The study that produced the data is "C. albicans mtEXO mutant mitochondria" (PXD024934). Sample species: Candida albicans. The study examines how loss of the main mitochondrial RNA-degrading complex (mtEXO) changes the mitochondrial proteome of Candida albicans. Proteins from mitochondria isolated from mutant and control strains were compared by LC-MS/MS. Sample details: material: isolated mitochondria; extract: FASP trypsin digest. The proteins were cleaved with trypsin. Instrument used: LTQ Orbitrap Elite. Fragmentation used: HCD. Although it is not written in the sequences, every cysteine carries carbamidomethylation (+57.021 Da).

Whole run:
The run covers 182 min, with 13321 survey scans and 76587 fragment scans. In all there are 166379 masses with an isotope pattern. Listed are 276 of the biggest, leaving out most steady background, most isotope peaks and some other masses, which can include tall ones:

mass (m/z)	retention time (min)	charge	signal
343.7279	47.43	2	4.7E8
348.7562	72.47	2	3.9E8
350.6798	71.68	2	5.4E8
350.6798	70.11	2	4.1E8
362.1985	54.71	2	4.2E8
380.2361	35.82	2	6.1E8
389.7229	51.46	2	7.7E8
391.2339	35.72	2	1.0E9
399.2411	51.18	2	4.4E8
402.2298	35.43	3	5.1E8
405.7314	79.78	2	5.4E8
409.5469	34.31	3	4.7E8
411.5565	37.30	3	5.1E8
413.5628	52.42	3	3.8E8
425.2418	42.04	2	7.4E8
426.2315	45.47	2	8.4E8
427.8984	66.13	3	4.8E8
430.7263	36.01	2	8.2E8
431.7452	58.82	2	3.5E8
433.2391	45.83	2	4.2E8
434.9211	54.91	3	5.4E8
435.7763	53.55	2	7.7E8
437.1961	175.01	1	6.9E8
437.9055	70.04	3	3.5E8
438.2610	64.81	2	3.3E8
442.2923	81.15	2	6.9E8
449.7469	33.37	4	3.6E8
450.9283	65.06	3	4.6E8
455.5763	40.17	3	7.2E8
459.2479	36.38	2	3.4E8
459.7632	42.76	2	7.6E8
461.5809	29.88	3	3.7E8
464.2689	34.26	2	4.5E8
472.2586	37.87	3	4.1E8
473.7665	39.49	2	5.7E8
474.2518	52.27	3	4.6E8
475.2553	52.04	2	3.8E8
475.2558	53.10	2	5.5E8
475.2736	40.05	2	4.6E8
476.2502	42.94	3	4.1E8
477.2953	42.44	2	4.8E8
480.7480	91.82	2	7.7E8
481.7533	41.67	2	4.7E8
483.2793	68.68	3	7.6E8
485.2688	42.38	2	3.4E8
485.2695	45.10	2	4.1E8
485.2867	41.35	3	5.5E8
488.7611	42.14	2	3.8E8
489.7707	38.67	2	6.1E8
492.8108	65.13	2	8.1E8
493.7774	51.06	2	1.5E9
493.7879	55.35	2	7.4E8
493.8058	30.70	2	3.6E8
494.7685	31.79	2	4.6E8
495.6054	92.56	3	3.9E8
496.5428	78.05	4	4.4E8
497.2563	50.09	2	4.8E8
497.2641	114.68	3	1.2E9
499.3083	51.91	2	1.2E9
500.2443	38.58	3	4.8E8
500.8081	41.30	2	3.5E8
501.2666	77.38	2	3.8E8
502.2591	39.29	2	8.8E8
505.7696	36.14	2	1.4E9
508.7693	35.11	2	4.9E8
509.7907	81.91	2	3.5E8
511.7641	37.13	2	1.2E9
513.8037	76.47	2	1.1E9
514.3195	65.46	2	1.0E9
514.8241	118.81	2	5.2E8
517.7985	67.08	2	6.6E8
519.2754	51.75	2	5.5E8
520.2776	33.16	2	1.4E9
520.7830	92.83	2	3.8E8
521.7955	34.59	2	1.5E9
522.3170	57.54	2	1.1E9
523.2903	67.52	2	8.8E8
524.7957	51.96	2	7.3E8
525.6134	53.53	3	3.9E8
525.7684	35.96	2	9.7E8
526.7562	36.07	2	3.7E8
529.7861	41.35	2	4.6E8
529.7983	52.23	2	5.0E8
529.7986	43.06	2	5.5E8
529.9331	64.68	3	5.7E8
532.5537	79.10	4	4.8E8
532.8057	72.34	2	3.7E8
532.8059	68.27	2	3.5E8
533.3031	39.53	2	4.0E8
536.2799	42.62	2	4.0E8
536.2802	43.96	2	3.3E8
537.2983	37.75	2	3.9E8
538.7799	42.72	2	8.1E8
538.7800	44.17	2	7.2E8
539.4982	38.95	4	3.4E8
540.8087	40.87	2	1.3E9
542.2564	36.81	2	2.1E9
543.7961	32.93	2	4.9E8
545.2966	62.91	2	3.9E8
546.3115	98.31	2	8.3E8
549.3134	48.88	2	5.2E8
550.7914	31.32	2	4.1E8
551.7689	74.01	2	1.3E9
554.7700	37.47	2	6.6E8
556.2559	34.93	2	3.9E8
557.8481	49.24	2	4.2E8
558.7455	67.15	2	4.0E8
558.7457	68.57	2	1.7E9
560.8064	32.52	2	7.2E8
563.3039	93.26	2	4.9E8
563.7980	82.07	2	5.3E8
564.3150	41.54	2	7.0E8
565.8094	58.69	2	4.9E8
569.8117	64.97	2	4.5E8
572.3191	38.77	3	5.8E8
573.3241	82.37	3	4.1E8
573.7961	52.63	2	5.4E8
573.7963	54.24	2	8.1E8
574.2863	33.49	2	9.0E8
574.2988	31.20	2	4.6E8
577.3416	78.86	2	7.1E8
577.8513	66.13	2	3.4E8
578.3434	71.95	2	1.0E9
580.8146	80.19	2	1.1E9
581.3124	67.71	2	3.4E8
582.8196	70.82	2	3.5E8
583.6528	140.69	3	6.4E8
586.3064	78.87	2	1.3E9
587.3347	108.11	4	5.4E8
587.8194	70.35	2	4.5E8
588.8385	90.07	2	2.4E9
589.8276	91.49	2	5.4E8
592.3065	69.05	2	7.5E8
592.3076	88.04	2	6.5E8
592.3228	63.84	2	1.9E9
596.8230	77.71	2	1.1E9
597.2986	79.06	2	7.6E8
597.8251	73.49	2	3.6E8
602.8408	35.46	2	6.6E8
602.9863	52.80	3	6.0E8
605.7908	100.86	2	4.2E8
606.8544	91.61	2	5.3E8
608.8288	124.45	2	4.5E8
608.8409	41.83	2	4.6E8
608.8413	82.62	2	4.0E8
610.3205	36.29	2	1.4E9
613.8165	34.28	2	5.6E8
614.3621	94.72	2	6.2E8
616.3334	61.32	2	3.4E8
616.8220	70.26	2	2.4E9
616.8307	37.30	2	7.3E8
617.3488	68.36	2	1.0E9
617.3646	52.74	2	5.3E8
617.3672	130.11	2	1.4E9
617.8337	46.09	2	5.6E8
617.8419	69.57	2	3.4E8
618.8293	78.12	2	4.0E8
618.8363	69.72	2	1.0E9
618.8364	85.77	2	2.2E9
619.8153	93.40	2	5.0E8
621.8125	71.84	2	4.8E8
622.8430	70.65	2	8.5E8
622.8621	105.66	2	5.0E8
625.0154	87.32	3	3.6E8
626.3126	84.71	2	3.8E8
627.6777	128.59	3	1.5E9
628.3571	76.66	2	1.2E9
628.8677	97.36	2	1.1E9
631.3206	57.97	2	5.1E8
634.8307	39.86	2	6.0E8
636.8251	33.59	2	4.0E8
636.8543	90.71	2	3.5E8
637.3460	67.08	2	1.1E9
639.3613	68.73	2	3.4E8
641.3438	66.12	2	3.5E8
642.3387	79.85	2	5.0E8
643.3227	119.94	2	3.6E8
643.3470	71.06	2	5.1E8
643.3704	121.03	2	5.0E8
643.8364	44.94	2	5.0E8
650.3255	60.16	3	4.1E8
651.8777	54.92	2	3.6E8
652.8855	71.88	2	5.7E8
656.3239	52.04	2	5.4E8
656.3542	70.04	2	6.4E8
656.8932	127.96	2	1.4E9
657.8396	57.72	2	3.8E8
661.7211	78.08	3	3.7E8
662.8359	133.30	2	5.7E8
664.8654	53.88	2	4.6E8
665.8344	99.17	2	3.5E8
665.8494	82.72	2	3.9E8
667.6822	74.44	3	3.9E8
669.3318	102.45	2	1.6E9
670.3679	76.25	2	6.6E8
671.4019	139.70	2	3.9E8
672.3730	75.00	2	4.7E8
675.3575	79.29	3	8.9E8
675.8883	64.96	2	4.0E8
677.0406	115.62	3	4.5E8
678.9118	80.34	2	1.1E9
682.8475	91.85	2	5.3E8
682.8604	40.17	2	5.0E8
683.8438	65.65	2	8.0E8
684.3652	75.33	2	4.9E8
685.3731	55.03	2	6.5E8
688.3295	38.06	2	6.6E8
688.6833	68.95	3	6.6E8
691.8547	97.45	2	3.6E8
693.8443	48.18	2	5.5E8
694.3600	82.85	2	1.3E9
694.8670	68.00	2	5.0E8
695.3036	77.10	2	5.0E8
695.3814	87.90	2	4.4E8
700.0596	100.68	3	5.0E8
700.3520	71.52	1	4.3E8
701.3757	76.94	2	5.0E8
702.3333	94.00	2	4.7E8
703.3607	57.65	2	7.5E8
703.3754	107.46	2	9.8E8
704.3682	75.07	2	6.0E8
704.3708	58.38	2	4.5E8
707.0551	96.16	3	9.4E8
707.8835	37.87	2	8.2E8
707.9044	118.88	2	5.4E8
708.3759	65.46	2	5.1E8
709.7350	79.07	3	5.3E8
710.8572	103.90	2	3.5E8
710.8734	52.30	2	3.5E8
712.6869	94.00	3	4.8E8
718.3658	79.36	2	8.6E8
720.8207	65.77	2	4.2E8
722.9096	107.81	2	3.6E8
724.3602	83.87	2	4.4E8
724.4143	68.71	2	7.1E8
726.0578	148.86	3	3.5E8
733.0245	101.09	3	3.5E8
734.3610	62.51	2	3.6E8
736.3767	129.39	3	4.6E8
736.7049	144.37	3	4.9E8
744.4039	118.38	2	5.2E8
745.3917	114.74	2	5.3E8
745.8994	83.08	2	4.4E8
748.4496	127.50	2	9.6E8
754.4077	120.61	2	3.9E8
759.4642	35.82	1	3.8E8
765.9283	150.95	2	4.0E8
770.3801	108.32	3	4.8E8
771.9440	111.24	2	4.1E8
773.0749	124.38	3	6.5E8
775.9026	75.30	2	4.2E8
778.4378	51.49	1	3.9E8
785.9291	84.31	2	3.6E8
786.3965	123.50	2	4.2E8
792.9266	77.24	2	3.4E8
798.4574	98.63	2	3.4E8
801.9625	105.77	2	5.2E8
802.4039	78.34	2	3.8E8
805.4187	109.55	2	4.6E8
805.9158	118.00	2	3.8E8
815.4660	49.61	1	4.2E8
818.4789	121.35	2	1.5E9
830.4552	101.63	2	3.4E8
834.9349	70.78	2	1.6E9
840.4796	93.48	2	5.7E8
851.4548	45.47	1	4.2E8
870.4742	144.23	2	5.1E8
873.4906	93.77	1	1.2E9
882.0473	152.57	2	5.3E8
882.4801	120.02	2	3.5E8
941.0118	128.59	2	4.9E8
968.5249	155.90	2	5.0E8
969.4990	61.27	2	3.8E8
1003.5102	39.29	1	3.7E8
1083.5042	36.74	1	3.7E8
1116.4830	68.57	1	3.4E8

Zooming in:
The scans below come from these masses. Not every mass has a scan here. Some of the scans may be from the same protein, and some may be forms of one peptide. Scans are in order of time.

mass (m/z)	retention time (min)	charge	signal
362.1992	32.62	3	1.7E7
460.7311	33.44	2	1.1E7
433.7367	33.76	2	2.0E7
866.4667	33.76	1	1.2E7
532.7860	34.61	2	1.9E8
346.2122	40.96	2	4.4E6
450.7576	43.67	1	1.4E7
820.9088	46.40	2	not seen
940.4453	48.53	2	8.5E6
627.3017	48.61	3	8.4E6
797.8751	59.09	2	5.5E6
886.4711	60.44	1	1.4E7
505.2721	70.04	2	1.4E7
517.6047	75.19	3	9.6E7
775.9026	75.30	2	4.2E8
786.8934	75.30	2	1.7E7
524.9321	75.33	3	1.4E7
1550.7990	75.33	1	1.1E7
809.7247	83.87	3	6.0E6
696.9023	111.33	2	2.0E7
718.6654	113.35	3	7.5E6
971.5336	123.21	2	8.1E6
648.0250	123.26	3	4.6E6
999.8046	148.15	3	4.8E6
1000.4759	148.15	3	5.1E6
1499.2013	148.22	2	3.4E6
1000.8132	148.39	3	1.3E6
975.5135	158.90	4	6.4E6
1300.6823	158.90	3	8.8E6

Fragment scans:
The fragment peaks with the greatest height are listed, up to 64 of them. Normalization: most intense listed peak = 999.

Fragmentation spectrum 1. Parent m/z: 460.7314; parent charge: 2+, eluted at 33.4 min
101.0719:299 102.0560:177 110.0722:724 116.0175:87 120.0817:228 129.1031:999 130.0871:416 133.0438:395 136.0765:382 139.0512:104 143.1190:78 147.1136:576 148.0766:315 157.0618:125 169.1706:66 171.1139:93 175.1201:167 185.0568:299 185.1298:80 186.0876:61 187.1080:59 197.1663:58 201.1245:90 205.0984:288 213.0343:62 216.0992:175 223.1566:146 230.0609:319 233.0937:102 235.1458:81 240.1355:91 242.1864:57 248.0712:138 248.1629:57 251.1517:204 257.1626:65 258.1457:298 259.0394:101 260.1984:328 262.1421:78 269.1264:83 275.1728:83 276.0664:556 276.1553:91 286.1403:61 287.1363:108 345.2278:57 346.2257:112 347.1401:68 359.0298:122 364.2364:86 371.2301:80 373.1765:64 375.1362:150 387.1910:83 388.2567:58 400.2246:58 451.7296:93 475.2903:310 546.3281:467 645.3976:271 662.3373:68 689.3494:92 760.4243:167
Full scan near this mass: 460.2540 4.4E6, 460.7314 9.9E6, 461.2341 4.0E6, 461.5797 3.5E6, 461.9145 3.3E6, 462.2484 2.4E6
Explained peaks: 147.1136 y(1) +K, 260.1984 y(2) +L, 388.2567 y(3) +Q, 475.2903 y(4) +S, 546.3281 y(5) +A, 645.3976 y(6) +V, 760.4243 y(7) +D, 276.0664 b(2) +CD, 375.1362 b(3) +V, 129.1031 y(1)-H2O, 130.0871 y(1)-NH3, 242.1864 y(2)-H2O, 371.2301 y(3)-NH3, 133.0438 a(1), 248.0712 a(2), 347.1401 a(3), 451.7296 parent-H2O++, 240.1355 internal-VAS-H2O, 258.1457 internal-VAS, 269.1264 internal-ASQ-H2O, 286.1403 internal-DVA, 287.1363 internal-ASQ, 373.1765 internal-DVAS, 400.2246 internal-ASQL, 101.0719 imm. Q
What it could be:
1. CDVASQLK: 99%
Protein: Ahp2p (AHP2, A0A1D8PR39)

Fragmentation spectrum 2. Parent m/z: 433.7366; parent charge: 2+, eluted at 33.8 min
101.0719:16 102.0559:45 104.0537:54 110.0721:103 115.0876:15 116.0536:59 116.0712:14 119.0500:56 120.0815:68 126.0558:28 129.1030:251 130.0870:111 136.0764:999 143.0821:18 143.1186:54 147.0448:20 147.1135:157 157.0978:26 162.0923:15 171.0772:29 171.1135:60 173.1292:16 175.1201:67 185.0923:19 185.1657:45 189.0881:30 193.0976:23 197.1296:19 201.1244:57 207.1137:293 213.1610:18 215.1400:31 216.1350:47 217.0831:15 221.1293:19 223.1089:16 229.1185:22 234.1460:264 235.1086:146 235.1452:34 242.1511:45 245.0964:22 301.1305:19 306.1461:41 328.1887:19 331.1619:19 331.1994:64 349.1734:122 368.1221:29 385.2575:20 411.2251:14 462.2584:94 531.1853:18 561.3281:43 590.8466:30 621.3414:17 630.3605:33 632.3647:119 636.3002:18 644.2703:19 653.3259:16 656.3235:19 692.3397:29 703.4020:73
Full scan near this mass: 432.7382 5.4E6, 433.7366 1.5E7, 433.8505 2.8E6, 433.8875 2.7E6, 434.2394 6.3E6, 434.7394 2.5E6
Explained peaks: 147.1135 y(1) +K, 234.1460 y(2) +S, 349.1734 y(3) +D, 462.2584 y(4) +I, 561.3281 y(5) +V, 632.3647 y(6) +A, 703.4020 y(7) +A, 235.1086 b(2) +YA, 306.1461 b(3) +A, 129.1030 y(1)-H2O, 130.0870 y(1)-NH3, 216.1350 y(2)-H2O, 331.1619 y(3)-H2O, 207.1137 a(2), 115.0876 internal-AA-CO, 143.0821 internal-AA, 143.1186 internal-AV-CO, 171.1135 internal-AV, 185.1657 internal-VI-CO, 201.1244 internal-ID-CO, 213.1610 internal-VI, 229.1185 internal-ID, 242.1511 internal-AAV, 328.1887 internal-VID, 136.0764 imm. Y
What it could be:
1. YAAVIDSK: 99%
Protein: Ahp2p (AHP2, A0A1D8PR39)

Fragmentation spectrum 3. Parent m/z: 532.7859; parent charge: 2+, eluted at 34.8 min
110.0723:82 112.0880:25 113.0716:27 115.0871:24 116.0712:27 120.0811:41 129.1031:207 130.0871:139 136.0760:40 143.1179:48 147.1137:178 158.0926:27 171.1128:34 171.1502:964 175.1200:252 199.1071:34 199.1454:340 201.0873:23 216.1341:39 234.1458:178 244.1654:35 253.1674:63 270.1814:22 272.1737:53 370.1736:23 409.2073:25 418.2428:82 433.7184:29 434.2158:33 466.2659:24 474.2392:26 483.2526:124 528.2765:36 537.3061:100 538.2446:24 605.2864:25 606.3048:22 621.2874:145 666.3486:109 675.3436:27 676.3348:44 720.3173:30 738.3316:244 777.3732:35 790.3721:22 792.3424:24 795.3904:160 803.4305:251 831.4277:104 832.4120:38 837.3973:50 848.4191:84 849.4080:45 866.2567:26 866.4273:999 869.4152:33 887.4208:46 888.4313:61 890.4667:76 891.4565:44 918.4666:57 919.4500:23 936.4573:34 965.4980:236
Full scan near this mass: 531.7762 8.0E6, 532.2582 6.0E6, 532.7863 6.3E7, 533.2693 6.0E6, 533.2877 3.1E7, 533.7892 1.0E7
Explained peaks: no ion series assigned
What it could be: unidentified

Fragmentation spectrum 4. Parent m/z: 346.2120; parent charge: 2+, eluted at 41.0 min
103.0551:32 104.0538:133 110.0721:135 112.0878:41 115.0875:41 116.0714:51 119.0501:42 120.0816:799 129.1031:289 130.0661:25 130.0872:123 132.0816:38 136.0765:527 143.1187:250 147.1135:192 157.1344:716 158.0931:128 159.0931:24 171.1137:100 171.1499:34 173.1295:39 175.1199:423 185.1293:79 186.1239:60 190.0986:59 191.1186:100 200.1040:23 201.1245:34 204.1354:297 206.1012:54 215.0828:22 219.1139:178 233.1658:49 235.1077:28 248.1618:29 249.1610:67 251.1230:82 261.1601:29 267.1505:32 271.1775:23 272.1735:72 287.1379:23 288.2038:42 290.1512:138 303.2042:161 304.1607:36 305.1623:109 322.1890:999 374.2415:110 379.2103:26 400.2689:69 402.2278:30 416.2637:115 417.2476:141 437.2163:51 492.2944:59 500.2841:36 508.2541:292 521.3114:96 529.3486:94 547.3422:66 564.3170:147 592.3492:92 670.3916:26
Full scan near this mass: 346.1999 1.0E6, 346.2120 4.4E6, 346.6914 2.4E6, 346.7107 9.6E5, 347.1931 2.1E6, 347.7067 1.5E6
Explained peaks: 147.1135 y(1) +K, 204.1354 y(2) +G, 303.2042 y(3) +V, 374.2415 y(4) +A, 521.3114 y(5) +F, 261.1601 y(5)++, 592.3492 y(6) +A, 171.1137 b(2) +VA, 129.1031 y(1)-H2O, 130.0872 y(1)-NH3, 186.1239 y(2)-H2O, 143.1187 a(2), 290.1512 internal-AFA, 120.0816 imm. F
What it could be:
1. VAFAVGK: 99%
Protein: RNA methyltransferase (CAALFM_C403780CA, A0A1D8PLX3)

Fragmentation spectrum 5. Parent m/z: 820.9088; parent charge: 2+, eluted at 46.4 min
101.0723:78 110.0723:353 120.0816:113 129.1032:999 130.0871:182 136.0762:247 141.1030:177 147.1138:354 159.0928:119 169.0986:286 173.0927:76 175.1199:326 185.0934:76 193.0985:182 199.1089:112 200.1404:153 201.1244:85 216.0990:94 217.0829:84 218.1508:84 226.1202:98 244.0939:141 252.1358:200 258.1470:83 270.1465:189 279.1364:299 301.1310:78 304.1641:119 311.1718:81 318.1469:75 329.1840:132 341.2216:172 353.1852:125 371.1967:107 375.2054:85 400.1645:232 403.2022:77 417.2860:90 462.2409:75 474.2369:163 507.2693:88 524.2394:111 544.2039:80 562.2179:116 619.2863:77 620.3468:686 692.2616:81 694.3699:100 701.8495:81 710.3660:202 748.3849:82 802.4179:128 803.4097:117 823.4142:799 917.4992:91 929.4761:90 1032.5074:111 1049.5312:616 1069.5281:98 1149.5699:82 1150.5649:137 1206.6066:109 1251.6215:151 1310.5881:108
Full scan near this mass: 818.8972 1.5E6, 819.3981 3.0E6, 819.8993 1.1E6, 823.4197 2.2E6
Explained peaks: 147.1138 y(1) +K, 417.2860 y(4) +AAK, 1049.5312 y(10), 1150.5649 y(11) +T, 1251.6215 y(12) +T, 710.3660 y(14)++ +PA, 318.1469 b(3) +GYP, 129.1032 y(1)-H2O, 130.0871 y(1)-NH3, 1032.5074 y(10)-NH3, 701.8495 y(14)-NH3++, 193.0985 a(2), 252.1358 internal-PAT-H2O, 270.1465 internal-PAT, 371.1967 internal-PATT, 136.0762 imm. Y
What it could be:
1. GYPATTPEGAYDAAKK with an M+1 precursor: 90%
Protein: Succinate--CoA ligase [ADP-forming] subunit beta, mitochondrial (LSC2, A0A1D8PTB5)

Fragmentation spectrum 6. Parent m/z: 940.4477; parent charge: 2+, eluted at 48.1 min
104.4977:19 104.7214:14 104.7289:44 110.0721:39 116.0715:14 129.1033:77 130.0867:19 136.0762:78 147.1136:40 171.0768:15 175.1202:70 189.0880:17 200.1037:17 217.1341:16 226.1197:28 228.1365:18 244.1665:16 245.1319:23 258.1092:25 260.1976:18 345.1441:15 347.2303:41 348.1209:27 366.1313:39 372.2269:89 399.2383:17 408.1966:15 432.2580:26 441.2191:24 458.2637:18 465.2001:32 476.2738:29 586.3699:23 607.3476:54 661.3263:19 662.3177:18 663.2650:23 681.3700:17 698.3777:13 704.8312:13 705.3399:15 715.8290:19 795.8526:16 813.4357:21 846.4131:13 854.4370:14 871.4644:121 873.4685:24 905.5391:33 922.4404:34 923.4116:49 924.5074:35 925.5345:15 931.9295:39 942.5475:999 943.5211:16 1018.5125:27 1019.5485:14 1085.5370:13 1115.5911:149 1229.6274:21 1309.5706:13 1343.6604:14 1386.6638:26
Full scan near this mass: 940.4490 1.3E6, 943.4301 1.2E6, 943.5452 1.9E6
Explained peaks: 175.1202 y(1) +R, 432.2580 y(3) +KE, 661.3263 y(5) +ND, 871.4644 y(7) +PL, 1018.5125 y(8) +F, 1115.5911 y(9) +P, 1229.6274 y(10) +N, 1343.6604 y(11) +N, 846.4131 y(15)++, 189.0880 b(2) +ST, 854.4370 y(7)-NH3, 171.0768 b(2)-H2O, 258.1092 b(3)-H2O, 345.1441 b(4)-H2O, 931.9295 parent-NH3++
What it could be:
1. STSSSSNNPFPLNDKER: 99%
Protein: RNA methyltransferase (CAALFM_C403780CA, A0A1D8PLX3)

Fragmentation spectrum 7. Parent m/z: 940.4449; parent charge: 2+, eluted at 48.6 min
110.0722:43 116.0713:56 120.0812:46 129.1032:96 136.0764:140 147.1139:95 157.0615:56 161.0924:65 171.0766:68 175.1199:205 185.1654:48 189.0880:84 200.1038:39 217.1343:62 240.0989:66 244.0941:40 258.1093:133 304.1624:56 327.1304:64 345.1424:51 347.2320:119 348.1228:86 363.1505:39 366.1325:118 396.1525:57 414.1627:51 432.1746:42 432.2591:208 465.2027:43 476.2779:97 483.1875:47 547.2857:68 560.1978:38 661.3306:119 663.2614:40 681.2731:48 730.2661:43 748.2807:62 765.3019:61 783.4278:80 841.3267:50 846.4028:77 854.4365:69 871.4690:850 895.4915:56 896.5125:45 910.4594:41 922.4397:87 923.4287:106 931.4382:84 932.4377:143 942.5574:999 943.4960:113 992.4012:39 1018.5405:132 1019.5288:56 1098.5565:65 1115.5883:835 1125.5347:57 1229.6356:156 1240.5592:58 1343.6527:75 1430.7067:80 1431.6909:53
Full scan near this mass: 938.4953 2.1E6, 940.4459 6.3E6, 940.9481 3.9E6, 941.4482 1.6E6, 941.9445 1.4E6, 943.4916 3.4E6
The same precursor as scan 6. Recurring here: that scan's b(2), y(1), y(3), y(5), y(7), y(9), y(10) and y(15)++.
Explained peaks: 175.1199 y(1) +R, 304.1624 y(2) +E, 432.2591 y(3) +K, 547.2857 y(4) +D, 661.3306 y(5) +N, 871.4690 y(7) +PL, 1018.5405 y(8) +F, 1115.5883 y(9) +P, 1229.6356 y(10) +N, 1430.7067 y(12) +SN, 846.4028 y(15)++ +SSS, 189.0880 b(2) +ST, 363.1505 b(4) +SS, 765.3019 b(8), 854.4365 y(7)-NH3, 1098.5565 y(9)-NH3, 171.0766 b(2)-H2O, 258.1093 b(3)-H2O, 345.1424 b(4)-H2O, 432.1746 b(5)-H2O, 748.2807 b(8)-NH3, 992.4012 b(10)-NH3, 161.0924 a(2), 931.4382 parent-H2O++, 120.0812 imm. F
What it could be:
1. STSSSSNNPFPLNDKER: 99%
Protein: RNA methyltransferase (CAALFM_C403780CA, A0A1D8PLX3)

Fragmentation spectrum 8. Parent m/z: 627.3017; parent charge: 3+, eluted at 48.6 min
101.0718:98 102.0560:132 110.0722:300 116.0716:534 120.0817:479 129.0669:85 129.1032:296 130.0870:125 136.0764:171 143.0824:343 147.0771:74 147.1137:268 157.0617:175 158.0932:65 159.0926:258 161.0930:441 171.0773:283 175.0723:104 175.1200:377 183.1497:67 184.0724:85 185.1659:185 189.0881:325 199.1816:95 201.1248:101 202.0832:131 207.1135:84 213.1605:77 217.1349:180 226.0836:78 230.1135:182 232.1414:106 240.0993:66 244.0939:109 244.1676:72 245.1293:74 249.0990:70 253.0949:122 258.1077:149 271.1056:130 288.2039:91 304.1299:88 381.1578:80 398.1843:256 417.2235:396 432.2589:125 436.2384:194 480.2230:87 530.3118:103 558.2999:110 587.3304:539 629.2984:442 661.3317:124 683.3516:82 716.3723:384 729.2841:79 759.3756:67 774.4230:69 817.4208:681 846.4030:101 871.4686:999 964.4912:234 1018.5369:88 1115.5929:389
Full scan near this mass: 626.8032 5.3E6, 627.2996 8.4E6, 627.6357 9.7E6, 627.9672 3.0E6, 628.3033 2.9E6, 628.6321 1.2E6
The same neutral mass as scan 6, in a different charge state. Shared peaks include that scan's b(2), y(1), y(3), y(5), y(7), y(9) and y(15)++.
Explained peaks: 175.1200 y(1) +R, 432.2589 y(3) +KE, 661.3317 y(5) +ND, 871.4686 y(7) +PL, 436.2384 y(7)++, 1018.5369 y(8) +F, 1115.5929 y(9) +P, 558.2999 y(9)++, 759.3756 y(13)++, 846.4030 y(15)++ +SS, 189.0881 b(2) +ST, 158.0932 y(1)-NH3, 171.0773 b(2)-H2O, 258.1077 b(3)-H2O, 161.0930 a(2), 102.0560 imm. E, 120.0817 imm. F
What it could be:
1. STSSSSNNPFPLNDKER: 99%
Protein: RNA methyltransferase (CAALFM_C403780CA, A0A1D8PLX3)

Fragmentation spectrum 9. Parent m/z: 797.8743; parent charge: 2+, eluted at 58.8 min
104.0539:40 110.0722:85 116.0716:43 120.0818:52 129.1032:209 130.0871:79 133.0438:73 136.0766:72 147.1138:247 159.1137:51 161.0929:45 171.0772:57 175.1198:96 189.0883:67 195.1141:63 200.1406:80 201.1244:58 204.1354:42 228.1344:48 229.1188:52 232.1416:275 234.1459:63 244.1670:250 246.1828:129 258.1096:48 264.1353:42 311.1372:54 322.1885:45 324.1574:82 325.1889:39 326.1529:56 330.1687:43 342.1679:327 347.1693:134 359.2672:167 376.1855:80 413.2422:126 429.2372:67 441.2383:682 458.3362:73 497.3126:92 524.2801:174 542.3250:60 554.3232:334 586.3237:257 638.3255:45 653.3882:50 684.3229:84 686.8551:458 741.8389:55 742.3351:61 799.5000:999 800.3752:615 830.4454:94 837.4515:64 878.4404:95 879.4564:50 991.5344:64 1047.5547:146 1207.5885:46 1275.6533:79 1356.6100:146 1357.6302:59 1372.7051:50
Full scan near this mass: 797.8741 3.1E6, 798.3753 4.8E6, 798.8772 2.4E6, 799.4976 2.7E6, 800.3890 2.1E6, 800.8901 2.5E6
Against scan 7, the neutral mass is about 285.14 Da lighter. Recurring here: that scan's b(2). Shifted by that mass: that scan's y(3) to 147.1138 (y(1) here), y(5) to 376.1855 (y(3) here), y(7) to 586.3237 (y(5) here), y(9) to 830.4454 (y(7) here).
Explained peaks: 147.1138 y(1) +K, 376.1855 y(3) +ND, 586.3237 y(5) +PL, 830.4454 y(7) +PF, 189.0883 b(2) +ST, 129.1032 y(1)-H2O, 130.0871 y(1)-NH3, 171.0772 b(2)-H2O, 258.1096 b(3)-H2O, 161.0929 a(2), 120.0818 imm. F
What it could be:
1. STSSSSNNPFPLNDK: 85%
Protein: RNA methyltransferase (CAALFM_C403780CA, A0A1D8PLX3)

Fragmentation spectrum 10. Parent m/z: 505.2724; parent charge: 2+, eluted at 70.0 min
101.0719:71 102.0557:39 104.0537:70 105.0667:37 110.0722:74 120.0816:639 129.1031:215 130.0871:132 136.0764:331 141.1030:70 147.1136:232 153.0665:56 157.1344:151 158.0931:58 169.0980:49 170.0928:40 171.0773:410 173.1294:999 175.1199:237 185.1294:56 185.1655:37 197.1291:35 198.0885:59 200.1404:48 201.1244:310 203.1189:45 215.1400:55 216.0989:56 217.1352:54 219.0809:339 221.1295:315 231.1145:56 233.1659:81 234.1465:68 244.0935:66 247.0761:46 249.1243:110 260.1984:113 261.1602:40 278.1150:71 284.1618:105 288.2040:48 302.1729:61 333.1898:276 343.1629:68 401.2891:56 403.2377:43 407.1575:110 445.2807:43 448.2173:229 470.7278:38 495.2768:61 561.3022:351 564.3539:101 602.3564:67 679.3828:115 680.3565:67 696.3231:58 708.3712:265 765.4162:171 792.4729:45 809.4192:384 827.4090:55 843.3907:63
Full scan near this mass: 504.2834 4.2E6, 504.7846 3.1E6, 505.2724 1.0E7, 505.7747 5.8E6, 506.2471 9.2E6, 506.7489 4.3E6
Explained peaks: 175.1199 y(1) +R, 333.1898 y(3) +SA, 448.2173 y(4) +D, 561.3022 y(5) +I, 708.3712 y(6) +F, 809.4192 y(7) +T, 201.1244 b(2) +SL, 302.1729 b(3) +T, 158.0931 y(1)-NH3, 216.0989 y(4)-NH3++, 284.1618 b(3)-H2O, 173.1294 a(2), 197.1291 internal-LT-H2O, 215.1400 internal-LT, 221.1295 internal-TF-CO, 231.1145 internal-TF-H2O, 233.1659 internal-FI-CO, 249.1243 internal-TF, 261.1602 internal-FI, 120.0816 imm. F
What it could be:
1. SLTFIDSAR: 99%
Protein: RNA methyltransferase (CAALFM_C403780CA, A0A1D8PLX3)

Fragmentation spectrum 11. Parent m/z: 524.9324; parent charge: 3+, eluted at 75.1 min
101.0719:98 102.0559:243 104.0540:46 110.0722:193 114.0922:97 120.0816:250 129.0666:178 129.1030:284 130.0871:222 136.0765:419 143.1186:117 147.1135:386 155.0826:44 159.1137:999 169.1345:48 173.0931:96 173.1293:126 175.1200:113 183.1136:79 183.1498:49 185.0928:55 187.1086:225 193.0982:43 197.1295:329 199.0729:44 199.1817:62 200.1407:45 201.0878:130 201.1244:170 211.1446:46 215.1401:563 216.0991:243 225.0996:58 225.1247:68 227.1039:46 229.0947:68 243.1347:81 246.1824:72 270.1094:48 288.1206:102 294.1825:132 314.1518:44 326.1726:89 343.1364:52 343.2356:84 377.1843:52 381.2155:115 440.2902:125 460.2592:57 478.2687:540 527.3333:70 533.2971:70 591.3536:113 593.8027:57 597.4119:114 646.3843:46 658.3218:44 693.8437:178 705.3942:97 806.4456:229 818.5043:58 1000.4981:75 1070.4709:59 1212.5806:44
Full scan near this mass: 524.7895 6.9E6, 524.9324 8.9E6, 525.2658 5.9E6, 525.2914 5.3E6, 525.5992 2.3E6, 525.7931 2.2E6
Explained peaks: no ion series assigned
What it could be: no confident match

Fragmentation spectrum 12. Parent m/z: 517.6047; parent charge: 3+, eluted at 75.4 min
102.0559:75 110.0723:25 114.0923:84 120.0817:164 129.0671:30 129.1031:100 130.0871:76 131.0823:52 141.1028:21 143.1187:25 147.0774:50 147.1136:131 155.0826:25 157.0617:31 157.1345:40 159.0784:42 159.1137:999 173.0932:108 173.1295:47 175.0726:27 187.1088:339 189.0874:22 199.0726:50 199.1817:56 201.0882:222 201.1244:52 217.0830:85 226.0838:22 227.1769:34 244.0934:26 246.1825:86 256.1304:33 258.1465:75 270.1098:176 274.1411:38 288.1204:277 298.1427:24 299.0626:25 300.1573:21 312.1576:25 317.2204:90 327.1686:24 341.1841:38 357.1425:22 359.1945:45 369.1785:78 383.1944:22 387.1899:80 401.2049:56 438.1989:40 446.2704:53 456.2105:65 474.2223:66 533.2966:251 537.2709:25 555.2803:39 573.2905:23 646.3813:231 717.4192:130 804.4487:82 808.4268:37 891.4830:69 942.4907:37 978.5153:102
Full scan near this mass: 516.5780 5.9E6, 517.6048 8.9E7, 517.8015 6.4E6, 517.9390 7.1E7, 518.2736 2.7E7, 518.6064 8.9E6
Explained peaks: 147.1136 y(1) +K, 246.1825 y(2) +V, 317.2204 y(3) +A, 159.1137 y(3)++, 533.2966 y(5) +SE, 646.3813 y(6) +L, 717.4192 y(7) +A, 804.4487 y(8) +S, 891.4830 y(9) +S, 978.5153 y(10) +S, 187.1088 b(2) +SV, 258.1465 b(3) +A, 387.1899 b(4) +E, 474.2223 b(5) +S, 573.2905 b(6) +V, 129.1031 y(1)-H2O, 130.0871 y(1)-NH3, 369.1785 b(4)-H2O, 456.2105 b(5)-H2O, 555.2803 b(6)-H2O, 359.1945 a(4), 131.0823 internal-SA-CO, 147.0774 internal-SS-CO, 157.0617 internal-SS-H2O, 159.0784 internal-SA, 173.0932 internal-AE-CO, 173.1295 internal-LS-CO, 175.0726 internal-SS, 189.0874 internal-ES-CO, 199.0726 internal-ES-H2O, 201.0882 internal-AE, 201.1244 internal-LS, 217.0830 internal-ES, 256.1304 internal-SVS-H2O, 270.1098 internal-AES-H2O, 274.1411 internal-SVS, 288.1204 internal-AES, 300.1573 internal-VAE, 401.2049 internal-ALSE, 102.0559 imm. E
What it could be:
1. SVAESVSSSALSEAVK: 99%
Protein: Cytochrome b-c1 complex subunit 2, mitochondrial (QCR2, P83782)

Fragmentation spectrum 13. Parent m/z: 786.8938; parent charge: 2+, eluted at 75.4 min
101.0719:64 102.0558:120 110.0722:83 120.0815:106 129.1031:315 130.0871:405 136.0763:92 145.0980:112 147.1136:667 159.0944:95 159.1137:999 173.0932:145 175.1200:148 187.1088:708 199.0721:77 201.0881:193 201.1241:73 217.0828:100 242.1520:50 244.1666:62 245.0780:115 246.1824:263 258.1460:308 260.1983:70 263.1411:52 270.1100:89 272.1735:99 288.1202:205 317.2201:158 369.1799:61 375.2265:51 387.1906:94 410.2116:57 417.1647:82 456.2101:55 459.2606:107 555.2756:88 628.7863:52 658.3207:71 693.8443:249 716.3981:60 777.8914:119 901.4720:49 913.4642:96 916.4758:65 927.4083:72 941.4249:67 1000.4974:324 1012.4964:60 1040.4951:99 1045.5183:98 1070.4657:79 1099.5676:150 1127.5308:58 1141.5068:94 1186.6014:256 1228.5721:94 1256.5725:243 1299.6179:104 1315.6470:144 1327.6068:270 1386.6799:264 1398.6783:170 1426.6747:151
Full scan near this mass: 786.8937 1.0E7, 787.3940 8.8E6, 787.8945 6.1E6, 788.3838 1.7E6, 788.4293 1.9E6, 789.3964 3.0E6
Explained peaks: no ion series assigned
What it could be: unknown

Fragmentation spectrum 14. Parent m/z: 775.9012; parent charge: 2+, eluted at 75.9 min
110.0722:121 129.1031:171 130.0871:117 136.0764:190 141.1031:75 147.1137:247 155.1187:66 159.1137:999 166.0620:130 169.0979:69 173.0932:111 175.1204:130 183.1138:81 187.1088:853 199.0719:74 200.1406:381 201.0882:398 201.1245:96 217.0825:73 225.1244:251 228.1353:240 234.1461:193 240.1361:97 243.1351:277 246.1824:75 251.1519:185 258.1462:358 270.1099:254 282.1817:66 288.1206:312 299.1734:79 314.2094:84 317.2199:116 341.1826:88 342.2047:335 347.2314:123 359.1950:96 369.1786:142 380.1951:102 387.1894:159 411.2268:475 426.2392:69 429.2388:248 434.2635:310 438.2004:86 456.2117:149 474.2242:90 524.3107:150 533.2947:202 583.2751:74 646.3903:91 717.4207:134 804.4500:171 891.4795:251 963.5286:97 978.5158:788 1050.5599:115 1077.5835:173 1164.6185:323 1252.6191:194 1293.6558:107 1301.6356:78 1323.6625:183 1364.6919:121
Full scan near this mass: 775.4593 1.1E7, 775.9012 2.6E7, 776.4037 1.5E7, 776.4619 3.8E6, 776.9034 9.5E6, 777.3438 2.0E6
Same neutral mass as scan 12, at another charge and at about the same time. The peaks in common include that scan's y(1), y(2), y(3), y(5), y(7), y(8), y(9) and y(10).
Explained peaks: 147.1137 y(1) +K, 246.1824 y(2) +V, 317.2199 y(3) +A, 533.2947 y(5) +SE, 717.4207 y(7) +AL, 804.4500 y(8) +S, 891.4795 y(9) +S, 978.5158 y(10) +S, 1077.5835 y(11) +V, 1164.6185 y(12) +S, 1293.6558 y(13) +E, 1364.6919 y(14) +A, 187.1088 b(2) +SV, 258.1462 b(3) +A, 387.1894 b(4) +E, 474.2242 b(5) +S, 129.1031 y(1)-H2O, 130.0871 y(1)-NH3, 429.2388 y(4)-NH3, 169.0979 b(2)-H2O, 240.1361 b(3)-H2O, 369.1786 b(4)-H2O, 456.2117 b(5)-H2O, 159.1137 a(2), 359.1950 a(4), 173.0932 internal-AE-CO, 183.1138 internal-LS-H2O, 199.0719 internal-ES-H2O, 201.0882 internal-AE, 201.1245 internal-LS, 217.0825 internal-ES, 270.1099 internal-AES-H2O, 288.1206 internal-AES
What it could be:
1. SVAESVSSSALSEAVK: 99%
Protein: Cytochrome b-c1 complex subunit 2, mitochondrial (QCR2, P83782)

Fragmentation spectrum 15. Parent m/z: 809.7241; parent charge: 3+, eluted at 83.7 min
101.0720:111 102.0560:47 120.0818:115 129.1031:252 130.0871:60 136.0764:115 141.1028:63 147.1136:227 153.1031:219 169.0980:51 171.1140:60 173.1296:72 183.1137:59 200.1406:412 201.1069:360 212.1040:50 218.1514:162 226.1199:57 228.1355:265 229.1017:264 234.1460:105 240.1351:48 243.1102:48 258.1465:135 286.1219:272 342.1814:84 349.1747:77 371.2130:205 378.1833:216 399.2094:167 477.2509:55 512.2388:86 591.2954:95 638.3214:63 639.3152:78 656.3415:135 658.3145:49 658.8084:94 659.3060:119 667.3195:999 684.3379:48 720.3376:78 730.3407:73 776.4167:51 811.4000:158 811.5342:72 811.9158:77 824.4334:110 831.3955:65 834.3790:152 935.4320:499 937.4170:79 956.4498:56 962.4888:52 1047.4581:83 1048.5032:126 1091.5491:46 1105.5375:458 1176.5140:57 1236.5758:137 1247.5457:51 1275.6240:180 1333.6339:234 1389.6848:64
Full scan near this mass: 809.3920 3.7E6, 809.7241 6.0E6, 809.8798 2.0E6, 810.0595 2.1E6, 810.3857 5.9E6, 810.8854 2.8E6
Explained peaks: 147.1136 y(1) +K, 234.1460 y(2) +S, 349.1747 y(3) +D, 512.2388 y(4) +Y, 659.3060 y(5) +F, 730.3407 y(6) +A, 831.3955 y(7) +T, 1047.4581 y(9) +DT, 1176.5140 y(10) +E, 1247.5457 y(11) +A, 656.3415 b(6), 824.4334 b(8) +PA, 129.1031 y(1)-H2O, 130.0871 y(1)-NH3, 226.1199 b(2)-H2O, 638.3214 b(6)-H2O, 639.3152 b(6)-NH3, 101.0720 imm. Q, 102.0560 imm. E, 120.0818 imm. F, 136.0764 imm. Y
What it could be:
1. DKINANPAIQNAEDTTAFYDSK with an M+1 precursor: 90%
2. DKINANPAIQN[Deamidated]AEDTTAFYDSK: 5%
Deamidation and a 13C precursor both add about 1 Da.
Protein: RNA methyltransferase (CAALFM_C403780CA, A0A1D8PLX3)

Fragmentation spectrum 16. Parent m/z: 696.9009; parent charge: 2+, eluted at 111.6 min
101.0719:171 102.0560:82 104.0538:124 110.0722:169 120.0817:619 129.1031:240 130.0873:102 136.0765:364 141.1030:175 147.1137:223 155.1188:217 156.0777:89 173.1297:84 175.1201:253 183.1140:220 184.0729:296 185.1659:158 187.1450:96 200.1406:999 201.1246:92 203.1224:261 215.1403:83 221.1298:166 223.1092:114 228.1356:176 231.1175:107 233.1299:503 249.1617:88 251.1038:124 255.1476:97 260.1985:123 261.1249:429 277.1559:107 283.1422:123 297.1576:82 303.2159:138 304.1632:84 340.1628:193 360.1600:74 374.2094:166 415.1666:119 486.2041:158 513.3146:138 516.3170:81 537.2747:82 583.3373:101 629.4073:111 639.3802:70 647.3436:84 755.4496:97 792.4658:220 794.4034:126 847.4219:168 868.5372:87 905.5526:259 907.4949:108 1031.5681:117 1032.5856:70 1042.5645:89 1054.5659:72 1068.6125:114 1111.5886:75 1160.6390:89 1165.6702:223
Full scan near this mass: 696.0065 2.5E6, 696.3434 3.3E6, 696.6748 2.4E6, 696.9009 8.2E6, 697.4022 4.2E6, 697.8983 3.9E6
Explained peaks: 147.1137 y(1) +K, 260.1985 y(2) +I, 516.3170 y(4) +QQ, 629.4073 y(5) +L, 792.4658 y(6) +Y, 905.5526 y(7) +L, 1068.6125 y(8) +Y, 1165.6702 y(9) +P, 583.3373 y(9)++, 228.1356 b(2) +NI, 129.1031 y(1)-H2O, 130.0873 y(1)-NH3, 200.1406 a(2), 374.2094 internal-IPY, 537.2747 internal-PYLY, 101.0719 imm. Q, 136.0765 imm. Y
What it could be:
1. NIPYLYLQQIK: 99%
Protein: RNA methyltransferase (CAALFM_C403780CA, A0A1D8PLX3)

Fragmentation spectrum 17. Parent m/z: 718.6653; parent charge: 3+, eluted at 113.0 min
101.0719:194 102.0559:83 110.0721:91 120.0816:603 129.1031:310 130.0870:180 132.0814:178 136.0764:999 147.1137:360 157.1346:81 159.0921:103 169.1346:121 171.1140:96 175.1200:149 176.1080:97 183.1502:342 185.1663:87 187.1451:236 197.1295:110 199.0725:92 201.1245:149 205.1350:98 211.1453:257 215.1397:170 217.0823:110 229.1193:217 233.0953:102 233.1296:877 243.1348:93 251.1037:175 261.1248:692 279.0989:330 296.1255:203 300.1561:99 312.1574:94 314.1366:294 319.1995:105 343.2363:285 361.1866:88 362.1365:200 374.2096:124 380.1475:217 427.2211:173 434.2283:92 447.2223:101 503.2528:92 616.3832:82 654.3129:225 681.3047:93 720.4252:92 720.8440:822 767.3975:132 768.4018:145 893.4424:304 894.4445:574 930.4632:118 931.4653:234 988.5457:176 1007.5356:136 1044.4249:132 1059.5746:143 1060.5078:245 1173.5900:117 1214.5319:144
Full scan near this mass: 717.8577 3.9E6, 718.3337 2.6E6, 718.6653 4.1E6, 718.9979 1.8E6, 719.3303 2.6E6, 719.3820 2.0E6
Explained peaks: 147.1137 y(1) +K, 343.2363 y(3) +PV, 1044.4249 y(8), 1214.5319 y(10) +GL, 681.3047 y(11)++ +F, 279.0989 b(2) +YD, 380.1475 b(3) +T, 129.1031 y(1)-H2O, 130.0870 y(1)-NH3, 362.1365 b(3)-H2O, 251.1037 a(2), 300.1561 internal-VEA, 312.1574 internal-DPV, 102.0559 imm. E, 110.0721 imm. H, 120.0816 imm. F, 136.0764 imm. Y
What it could be:
1. YDTIVEAFGLCCHEDPVK with an M+1 precursor: 90%
Protein: RNA methyltransferase (CAALFM_C403780CA, A0A1D8PLX3)

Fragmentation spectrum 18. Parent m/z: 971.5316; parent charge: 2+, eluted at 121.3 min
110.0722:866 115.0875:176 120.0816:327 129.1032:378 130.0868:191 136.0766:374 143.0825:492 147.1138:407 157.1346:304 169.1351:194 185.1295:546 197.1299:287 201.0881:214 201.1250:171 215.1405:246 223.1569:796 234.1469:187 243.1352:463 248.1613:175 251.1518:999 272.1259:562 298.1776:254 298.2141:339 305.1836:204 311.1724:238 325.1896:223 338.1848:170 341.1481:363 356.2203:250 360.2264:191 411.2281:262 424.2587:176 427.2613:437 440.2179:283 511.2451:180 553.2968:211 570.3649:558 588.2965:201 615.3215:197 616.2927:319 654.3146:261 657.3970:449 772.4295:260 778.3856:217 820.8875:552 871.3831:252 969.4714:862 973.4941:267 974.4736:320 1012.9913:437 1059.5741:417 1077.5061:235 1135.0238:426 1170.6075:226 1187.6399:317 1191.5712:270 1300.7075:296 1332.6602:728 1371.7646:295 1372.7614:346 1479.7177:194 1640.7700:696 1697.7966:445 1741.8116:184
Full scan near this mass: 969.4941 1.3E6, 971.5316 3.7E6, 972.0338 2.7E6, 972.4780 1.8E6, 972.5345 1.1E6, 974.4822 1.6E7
Explained peaks: 147.1138 y(1) +K, 360.2264 y(3) +NV, 570.3649 y(5) +PL, 657.3970 y(6) +S, 772.4295 y(7) +D, 1059.5741 y(10) +STV, 1187.6399 y(11) +Q, 1371.7646 y(13) +AL, 143.0825 b(2) +AA, 272.1259 b(3) +E, 129.1032 y(1)-H2O, 130.0868 y(1)-NH3, 1170.6075 y(11)-NH3, 553.2968 b(6)-H2O, 115.0875 a(2), 298.1776 internal-SPL, 325.1896 internal-PLN, 424.2587 internal-PLNV, 1372.7614 y(13) isotope
What it could be:
1. AAELSVALQSTVDSPLNVK: 99%
Protein: Cytochrome b-c1 complex subunit 2, mitochondrial (QCR2, P83782)

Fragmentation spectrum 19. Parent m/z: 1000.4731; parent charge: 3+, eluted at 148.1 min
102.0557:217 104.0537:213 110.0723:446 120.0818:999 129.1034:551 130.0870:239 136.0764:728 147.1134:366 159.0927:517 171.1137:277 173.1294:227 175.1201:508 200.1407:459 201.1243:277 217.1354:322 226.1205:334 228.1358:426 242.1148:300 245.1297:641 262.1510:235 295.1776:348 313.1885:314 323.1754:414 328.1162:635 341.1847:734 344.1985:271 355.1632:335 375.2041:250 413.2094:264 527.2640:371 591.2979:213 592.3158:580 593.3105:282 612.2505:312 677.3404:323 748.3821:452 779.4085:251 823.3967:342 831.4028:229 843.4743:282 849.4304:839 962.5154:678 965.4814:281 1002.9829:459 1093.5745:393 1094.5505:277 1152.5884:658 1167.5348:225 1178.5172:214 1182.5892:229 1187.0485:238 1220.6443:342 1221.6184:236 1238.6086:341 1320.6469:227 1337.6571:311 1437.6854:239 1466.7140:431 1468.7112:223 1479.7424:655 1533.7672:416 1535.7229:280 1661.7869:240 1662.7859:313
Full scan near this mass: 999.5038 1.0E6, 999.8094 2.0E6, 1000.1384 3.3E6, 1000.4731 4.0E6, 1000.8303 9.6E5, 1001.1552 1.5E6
Explained peaks: 147.1134 y(1) +K, 779.4085 y(6), 965.4814 y(7) +W, 1661.7869 y(13), 831.4028 y(13)++, 228.1358 b(2) +NL, 375.2041 b(3) +F, 129.1034 y(1)-H2O, 130.0870 y(1)-NH3, 200.1407 a(2), 355.1632 internal-PQE, 102.0557 imm. E, 104.0537 imm. M, 120.0818 imm. F, 136.0764 imm. Y, 159.0927 imm. W, 1662.7859 y(13) isotope
What it could be:
1. NLFNQEMFNPTPQELNDWYQNQVK with an M+2 precursor: 80%
Protein: RNA methyltransferase (CAALFM_C403780CA, A0A1D8PLX3), if the peptide is right

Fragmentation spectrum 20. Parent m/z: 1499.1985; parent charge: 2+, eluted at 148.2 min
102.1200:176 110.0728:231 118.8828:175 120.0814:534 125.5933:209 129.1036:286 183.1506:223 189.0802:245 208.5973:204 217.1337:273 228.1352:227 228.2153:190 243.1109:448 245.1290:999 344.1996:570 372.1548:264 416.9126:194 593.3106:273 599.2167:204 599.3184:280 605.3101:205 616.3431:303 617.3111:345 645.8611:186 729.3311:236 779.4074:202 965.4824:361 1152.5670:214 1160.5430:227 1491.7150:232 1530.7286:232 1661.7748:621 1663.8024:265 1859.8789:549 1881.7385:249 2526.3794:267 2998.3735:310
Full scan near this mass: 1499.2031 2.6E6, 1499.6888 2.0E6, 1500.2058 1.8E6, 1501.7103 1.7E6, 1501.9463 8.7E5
Explained peaks: 616.3431 y(5), 779.4074 y(6) +Y, 965.4824 y(7) +W, 1661.7748 y(13), 1859.8789 y(15) +PT, 228.1352 b(2) +NL, 617.3111 b(5) +FNQ, 129.1036 y(1)-H2O, 599.3184 y(5)-NH3, 729.3311 b(6)-NH3, 372.1548 internal-NQE, 120.0814 imm. F
What it could be:
1. NLFNQEMFNPTPQELNDWYQNQVK: 90%
Protein: RNA methyltransferase (CAALFM_C403780CA, A0A1D8PLX3)

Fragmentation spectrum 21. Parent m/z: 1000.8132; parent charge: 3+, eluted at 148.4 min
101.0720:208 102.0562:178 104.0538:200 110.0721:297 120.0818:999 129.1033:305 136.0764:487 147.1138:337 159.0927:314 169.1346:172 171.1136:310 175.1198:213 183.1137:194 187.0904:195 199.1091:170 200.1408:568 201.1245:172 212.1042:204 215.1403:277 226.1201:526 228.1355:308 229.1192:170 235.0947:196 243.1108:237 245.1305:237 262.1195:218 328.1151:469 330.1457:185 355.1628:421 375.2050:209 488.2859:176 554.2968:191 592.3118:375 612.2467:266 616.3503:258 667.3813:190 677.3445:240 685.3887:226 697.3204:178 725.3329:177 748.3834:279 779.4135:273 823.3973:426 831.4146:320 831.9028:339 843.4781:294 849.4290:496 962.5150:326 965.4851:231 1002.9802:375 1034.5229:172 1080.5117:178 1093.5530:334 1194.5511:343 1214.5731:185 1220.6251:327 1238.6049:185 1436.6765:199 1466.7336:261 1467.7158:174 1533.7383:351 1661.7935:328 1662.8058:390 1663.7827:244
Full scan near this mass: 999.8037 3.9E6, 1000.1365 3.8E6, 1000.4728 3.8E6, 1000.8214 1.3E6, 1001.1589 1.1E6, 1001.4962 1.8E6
Explained peaks: 147.1138 y(1) +K, 488.2859 y(4) +NQV, 616.3503 y(5) +Q, 779.4135 y(6) +Y, 965.4851 y(7) +W, 1080.5117 y(8) +D, 1194.5511 y(9) +N, 1436.6765 y(11) +EL, 1661.7935 y(13) +PQ, 831.4146 y(13)++, 228.1355 b(2) +NL, 375.2050 b(3) +F, 129.1033 y(1)-H2O, 200.1408 a(2), 355.1628 internal-PQE, 697.3204 internal-PQELND, 101.0720 imm. Q, 102.0562 imm. E, 104.0538 imm. M, 120.0818 imm. F, 136.0764 imm. Y, 159.0927 imm. W, 1662.8058 y(13) isotope
What it could be:
1. NLFNQEMFNPTPQELNDWYQNQVK with an M+3 precursor: 80%
Protein: RNA methyltransferase (CAALFM_C403780CA, A0A1D8PLX3), if the peptide is right

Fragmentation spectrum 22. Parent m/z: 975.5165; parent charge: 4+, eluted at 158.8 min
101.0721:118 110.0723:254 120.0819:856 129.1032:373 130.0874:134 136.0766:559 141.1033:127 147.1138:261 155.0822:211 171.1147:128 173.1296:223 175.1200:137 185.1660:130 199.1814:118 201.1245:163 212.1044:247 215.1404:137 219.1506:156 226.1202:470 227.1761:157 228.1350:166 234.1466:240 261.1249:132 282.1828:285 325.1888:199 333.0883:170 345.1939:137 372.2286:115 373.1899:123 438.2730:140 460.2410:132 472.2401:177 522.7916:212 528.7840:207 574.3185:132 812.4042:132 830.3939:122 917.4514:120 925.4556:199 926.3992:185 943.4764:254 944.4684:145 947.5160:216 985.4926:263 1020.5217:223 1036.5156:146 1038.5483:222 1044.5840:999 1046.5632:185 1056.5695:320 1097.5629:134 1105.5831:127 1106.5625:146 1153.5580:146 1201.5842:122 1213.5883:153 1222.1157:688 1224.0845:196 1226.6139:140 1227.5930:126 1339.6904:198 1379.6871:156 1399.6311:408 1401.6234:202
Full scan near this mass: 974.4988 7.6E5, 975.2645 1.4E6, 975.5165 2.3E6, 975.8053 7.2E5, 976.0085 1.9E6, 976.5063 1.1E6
Explained peaks: 147.1138 y(1) +K, 574.3185 y(5), 947.5160 y(8) +PYL, 1044.5840 y(9) +P, 522.7916 y(9)++, 985.4926 y(17)++, 1222.1157 y(22)++, 201.1245 b(2) +LS, 830.3939 b(8), 943.4764 b(9) +L, 1056.5695 b(10) +L, 129.1032 y(1)-H2O, 130.0874 y(1)-NH3, 1213.5883 y(22)-NH3++, 925.4556 b(9)-H2O, 1038.5483 b(10)-H2O, 173.1296 a(2), 155.0822 internal-PG, 199.1814 internal-LL-CO, 212.1044 internal-PN, 226.1202 internal-PGA, 227.1761 internal-LL, 228.1350 internal-NL, 261.1249 internal-PY, 325.1888 internal-PNL, 373.1899 internal-PGAF, 438.2730 internal-PNLL, 110.0723 imm. H, 120.0819 imm. F, 136.0766 imm. Y
What it could be:
1. LSTTDTPNLLIVSVPGAFTPTCTESHLPPYLENLAK with an M+2 precursor: 90%
Protein: Ahp2p (AHP2, A0A1D8PR39)

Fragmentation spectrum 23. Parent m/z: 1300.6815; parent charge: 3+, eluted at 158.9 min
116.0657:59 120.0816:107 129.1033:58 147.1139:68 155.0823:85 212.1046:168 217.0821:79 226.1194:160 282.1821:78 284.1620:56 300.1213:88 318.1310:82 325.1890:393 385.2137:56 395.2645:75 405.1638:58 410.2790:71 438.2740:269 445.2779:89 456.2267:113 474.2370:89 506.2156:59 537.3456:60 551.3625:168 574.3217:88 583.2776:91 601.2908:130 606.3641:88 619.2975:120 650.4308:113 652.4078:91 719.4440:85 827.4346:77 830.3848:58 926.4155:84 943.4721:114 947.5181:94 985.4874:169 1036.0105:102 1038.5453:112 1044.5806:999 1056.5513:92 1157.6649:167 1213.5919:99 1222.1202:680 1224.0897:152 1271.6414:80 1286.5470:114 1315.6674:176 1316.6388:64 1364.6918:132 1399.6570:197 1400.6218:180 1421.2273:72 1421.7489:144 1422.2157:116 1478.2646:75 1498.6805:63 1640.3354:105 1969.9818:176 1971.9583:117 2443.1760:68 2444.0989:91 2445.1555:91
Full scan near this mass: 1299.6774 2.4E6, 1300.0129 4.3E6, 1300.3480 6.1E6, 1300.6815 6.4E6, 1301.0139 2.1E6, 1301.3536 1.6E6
Explained peaks: 147.1139 y(1) +K, 445.2779 y(4) +NLA, 574.3217 y(5) +E, 947.5181 y(8) +PYL, 1044.5806 y(9) +P, 1157.6649 y(10) +L, 1969.9818 y(17), 985.4874 y(17)++, 1036.0105 y(18)++ +T, 2443.1760 y(22), 1222.1202 y(22)++, 1271.6414 y(23)++ +V, 1364.6918 y(25)++ +VS, 1421.2273 y(26)++ +I, 619.2975 b(6), 830.3848 b(8) +PN, 943.4721 b(9) +L, 1056.5513 b(10) +L, 129.1033 y(1)-H2O, 1213.5919 y(22)-NH3++, 284.1620 b(3)-H2O, 385.2137 b(4)-H2O, 601.2908 b(6)-H2O, 1038.5453 b(10)-H2O, 155.0823 internal-PG, 212.1046 internal-PN, 217.0821 internal-TD, 226.1194 internal-PGA, 300.1213 internal-TTD-H2O, 318.1310 internal-TTD, 325.1890 internal-PNL, 405.1638 internal-STTD, 438.2740 internal-PNLL, 474.2370 internal-PGAFT, 120.0816 imm. F
What it could be:
1. LSTTDTPNLLIVSVPGAFTPTCTESHLPPYLENLAK with an M+3 precursor: 90%
Protein: Ahp2p (AHP2, A0A1D8PR39)

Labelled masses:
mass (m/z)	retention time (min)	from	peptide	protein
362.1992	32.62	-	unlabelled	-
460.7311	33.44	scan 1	CDVASQLK	AHP2
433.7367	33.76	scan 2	YAAVIDSK	AHP2
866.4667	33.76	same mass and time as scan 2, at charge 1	YAAVIDSK	AHP2
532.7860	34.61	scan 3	unlabelled	-
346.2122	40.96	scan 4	VAFAVGK	RNA methyltransferase (A0A1D8PLX3)
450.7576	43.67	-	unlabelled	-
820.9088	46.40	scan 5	GYPATTPEGAYDAAKK with an M+1 precursor	LSC2
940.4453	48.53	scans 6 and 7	STSSSSNNPFPLNDKER	RNA methyltransferase (A0A1D8PLX3)
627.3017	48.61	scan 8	STSSSSNNPFPLNDKER	RNA methyltransferase (A0A1D8PLX3)
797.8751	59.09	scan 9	STSSSSNNPFPLNDK	RNA methyltransferase (A0A1D8PLX3)
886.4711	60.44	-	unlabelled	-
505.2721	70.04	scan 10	SLTFIDSAR	RNA methyltransferase (A0A1D8PLX3)
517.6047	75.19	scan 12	SVAESVSSSALSEAVK	QCR2
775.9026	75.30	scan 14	SVAESVSSSALSEAVK	QCR2
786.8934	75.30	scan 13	unlabelled	-
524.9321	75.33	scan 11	unlabelled	-
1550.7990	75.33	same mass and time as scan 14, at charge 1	SVAESVSSSALSEAVK	QCR2
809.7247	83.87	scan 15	DKINANPAIQNAEDTTAFYDSK with an M+1 precursor	RNA methyltransferase (A0A1D8PLX3)
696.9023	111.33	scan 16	NIPYLYLQQIK	RNA methyltransferase (A0A1D8PLX3)
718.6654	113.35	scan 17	YDTIVEAFGLCCHEDPVK with an M+1 precursor	RNA methyltransferase (A0A1D8PLX3)
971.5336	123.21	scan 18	AAELSVALQSTVDSPLNVK	QCR2
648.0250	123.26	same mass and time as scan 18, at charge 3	AAELSVALQSTVDSPLNVK	QCR2
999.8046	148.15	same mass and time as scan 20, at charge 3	NLFNQEMFNPTPQELNDWYQNQVK	RNA methyltransferase (A0A1D8PLX3)
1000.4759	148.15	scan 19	NLFNQEMFNPTPQELNDWYQNQVK with an M+2 precursor (uncertain)	RNA methyltransferase (A0A1D8PLX3), if the peptide is right
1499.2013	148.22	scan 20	NLFNQEMFNPTPQELNDWYQNQVK	RNA methyltransferase (A0A1D8PLX3)
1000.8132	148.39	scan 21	NLFNQEMFNPTPQELNDWYQNQVK with an M+3 precursor (uncertain)	RNA methyltransferase (A0A1D8PLX3), if the peptide is right
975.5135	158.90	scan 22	LSTTDTPNLLIVSVPGAFTPTCTESHLPPYLENLAK with an M+2 precursor	AHP2
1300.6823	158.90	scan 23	LSTTDTPNLLIVSVPGAFTPTCTESHLPPYLENLAK with an M+3 precursor	AHP2

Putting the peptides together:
- Scans 1, 2, 22 and 23: 3 peptides of Ahp2p (AHP2, A0A1D8PR39). These scans cover residues 33-40, 48-83 and 151-158 of its 185 residues.
- Scans 4, 6, 7, 8, 9, 10, 15, 16, 17 and 20: 8 peptides of RNA methyltransferase (CAALFM_C403780CA, A0A1D8PLX3). These scans cover residues 30-46, 157-180, 199-220, 262-281, 301-307 and 320-337 of its 444 residues. Scans 19 and 21 may belong here too.
- Scans 12, 14 and 18: 2 peptides of Cytochrome b-c1 complex subunit 2, mitochondrial (QCR2, P83782). These scans cover residues 312-346 of its 374 residues.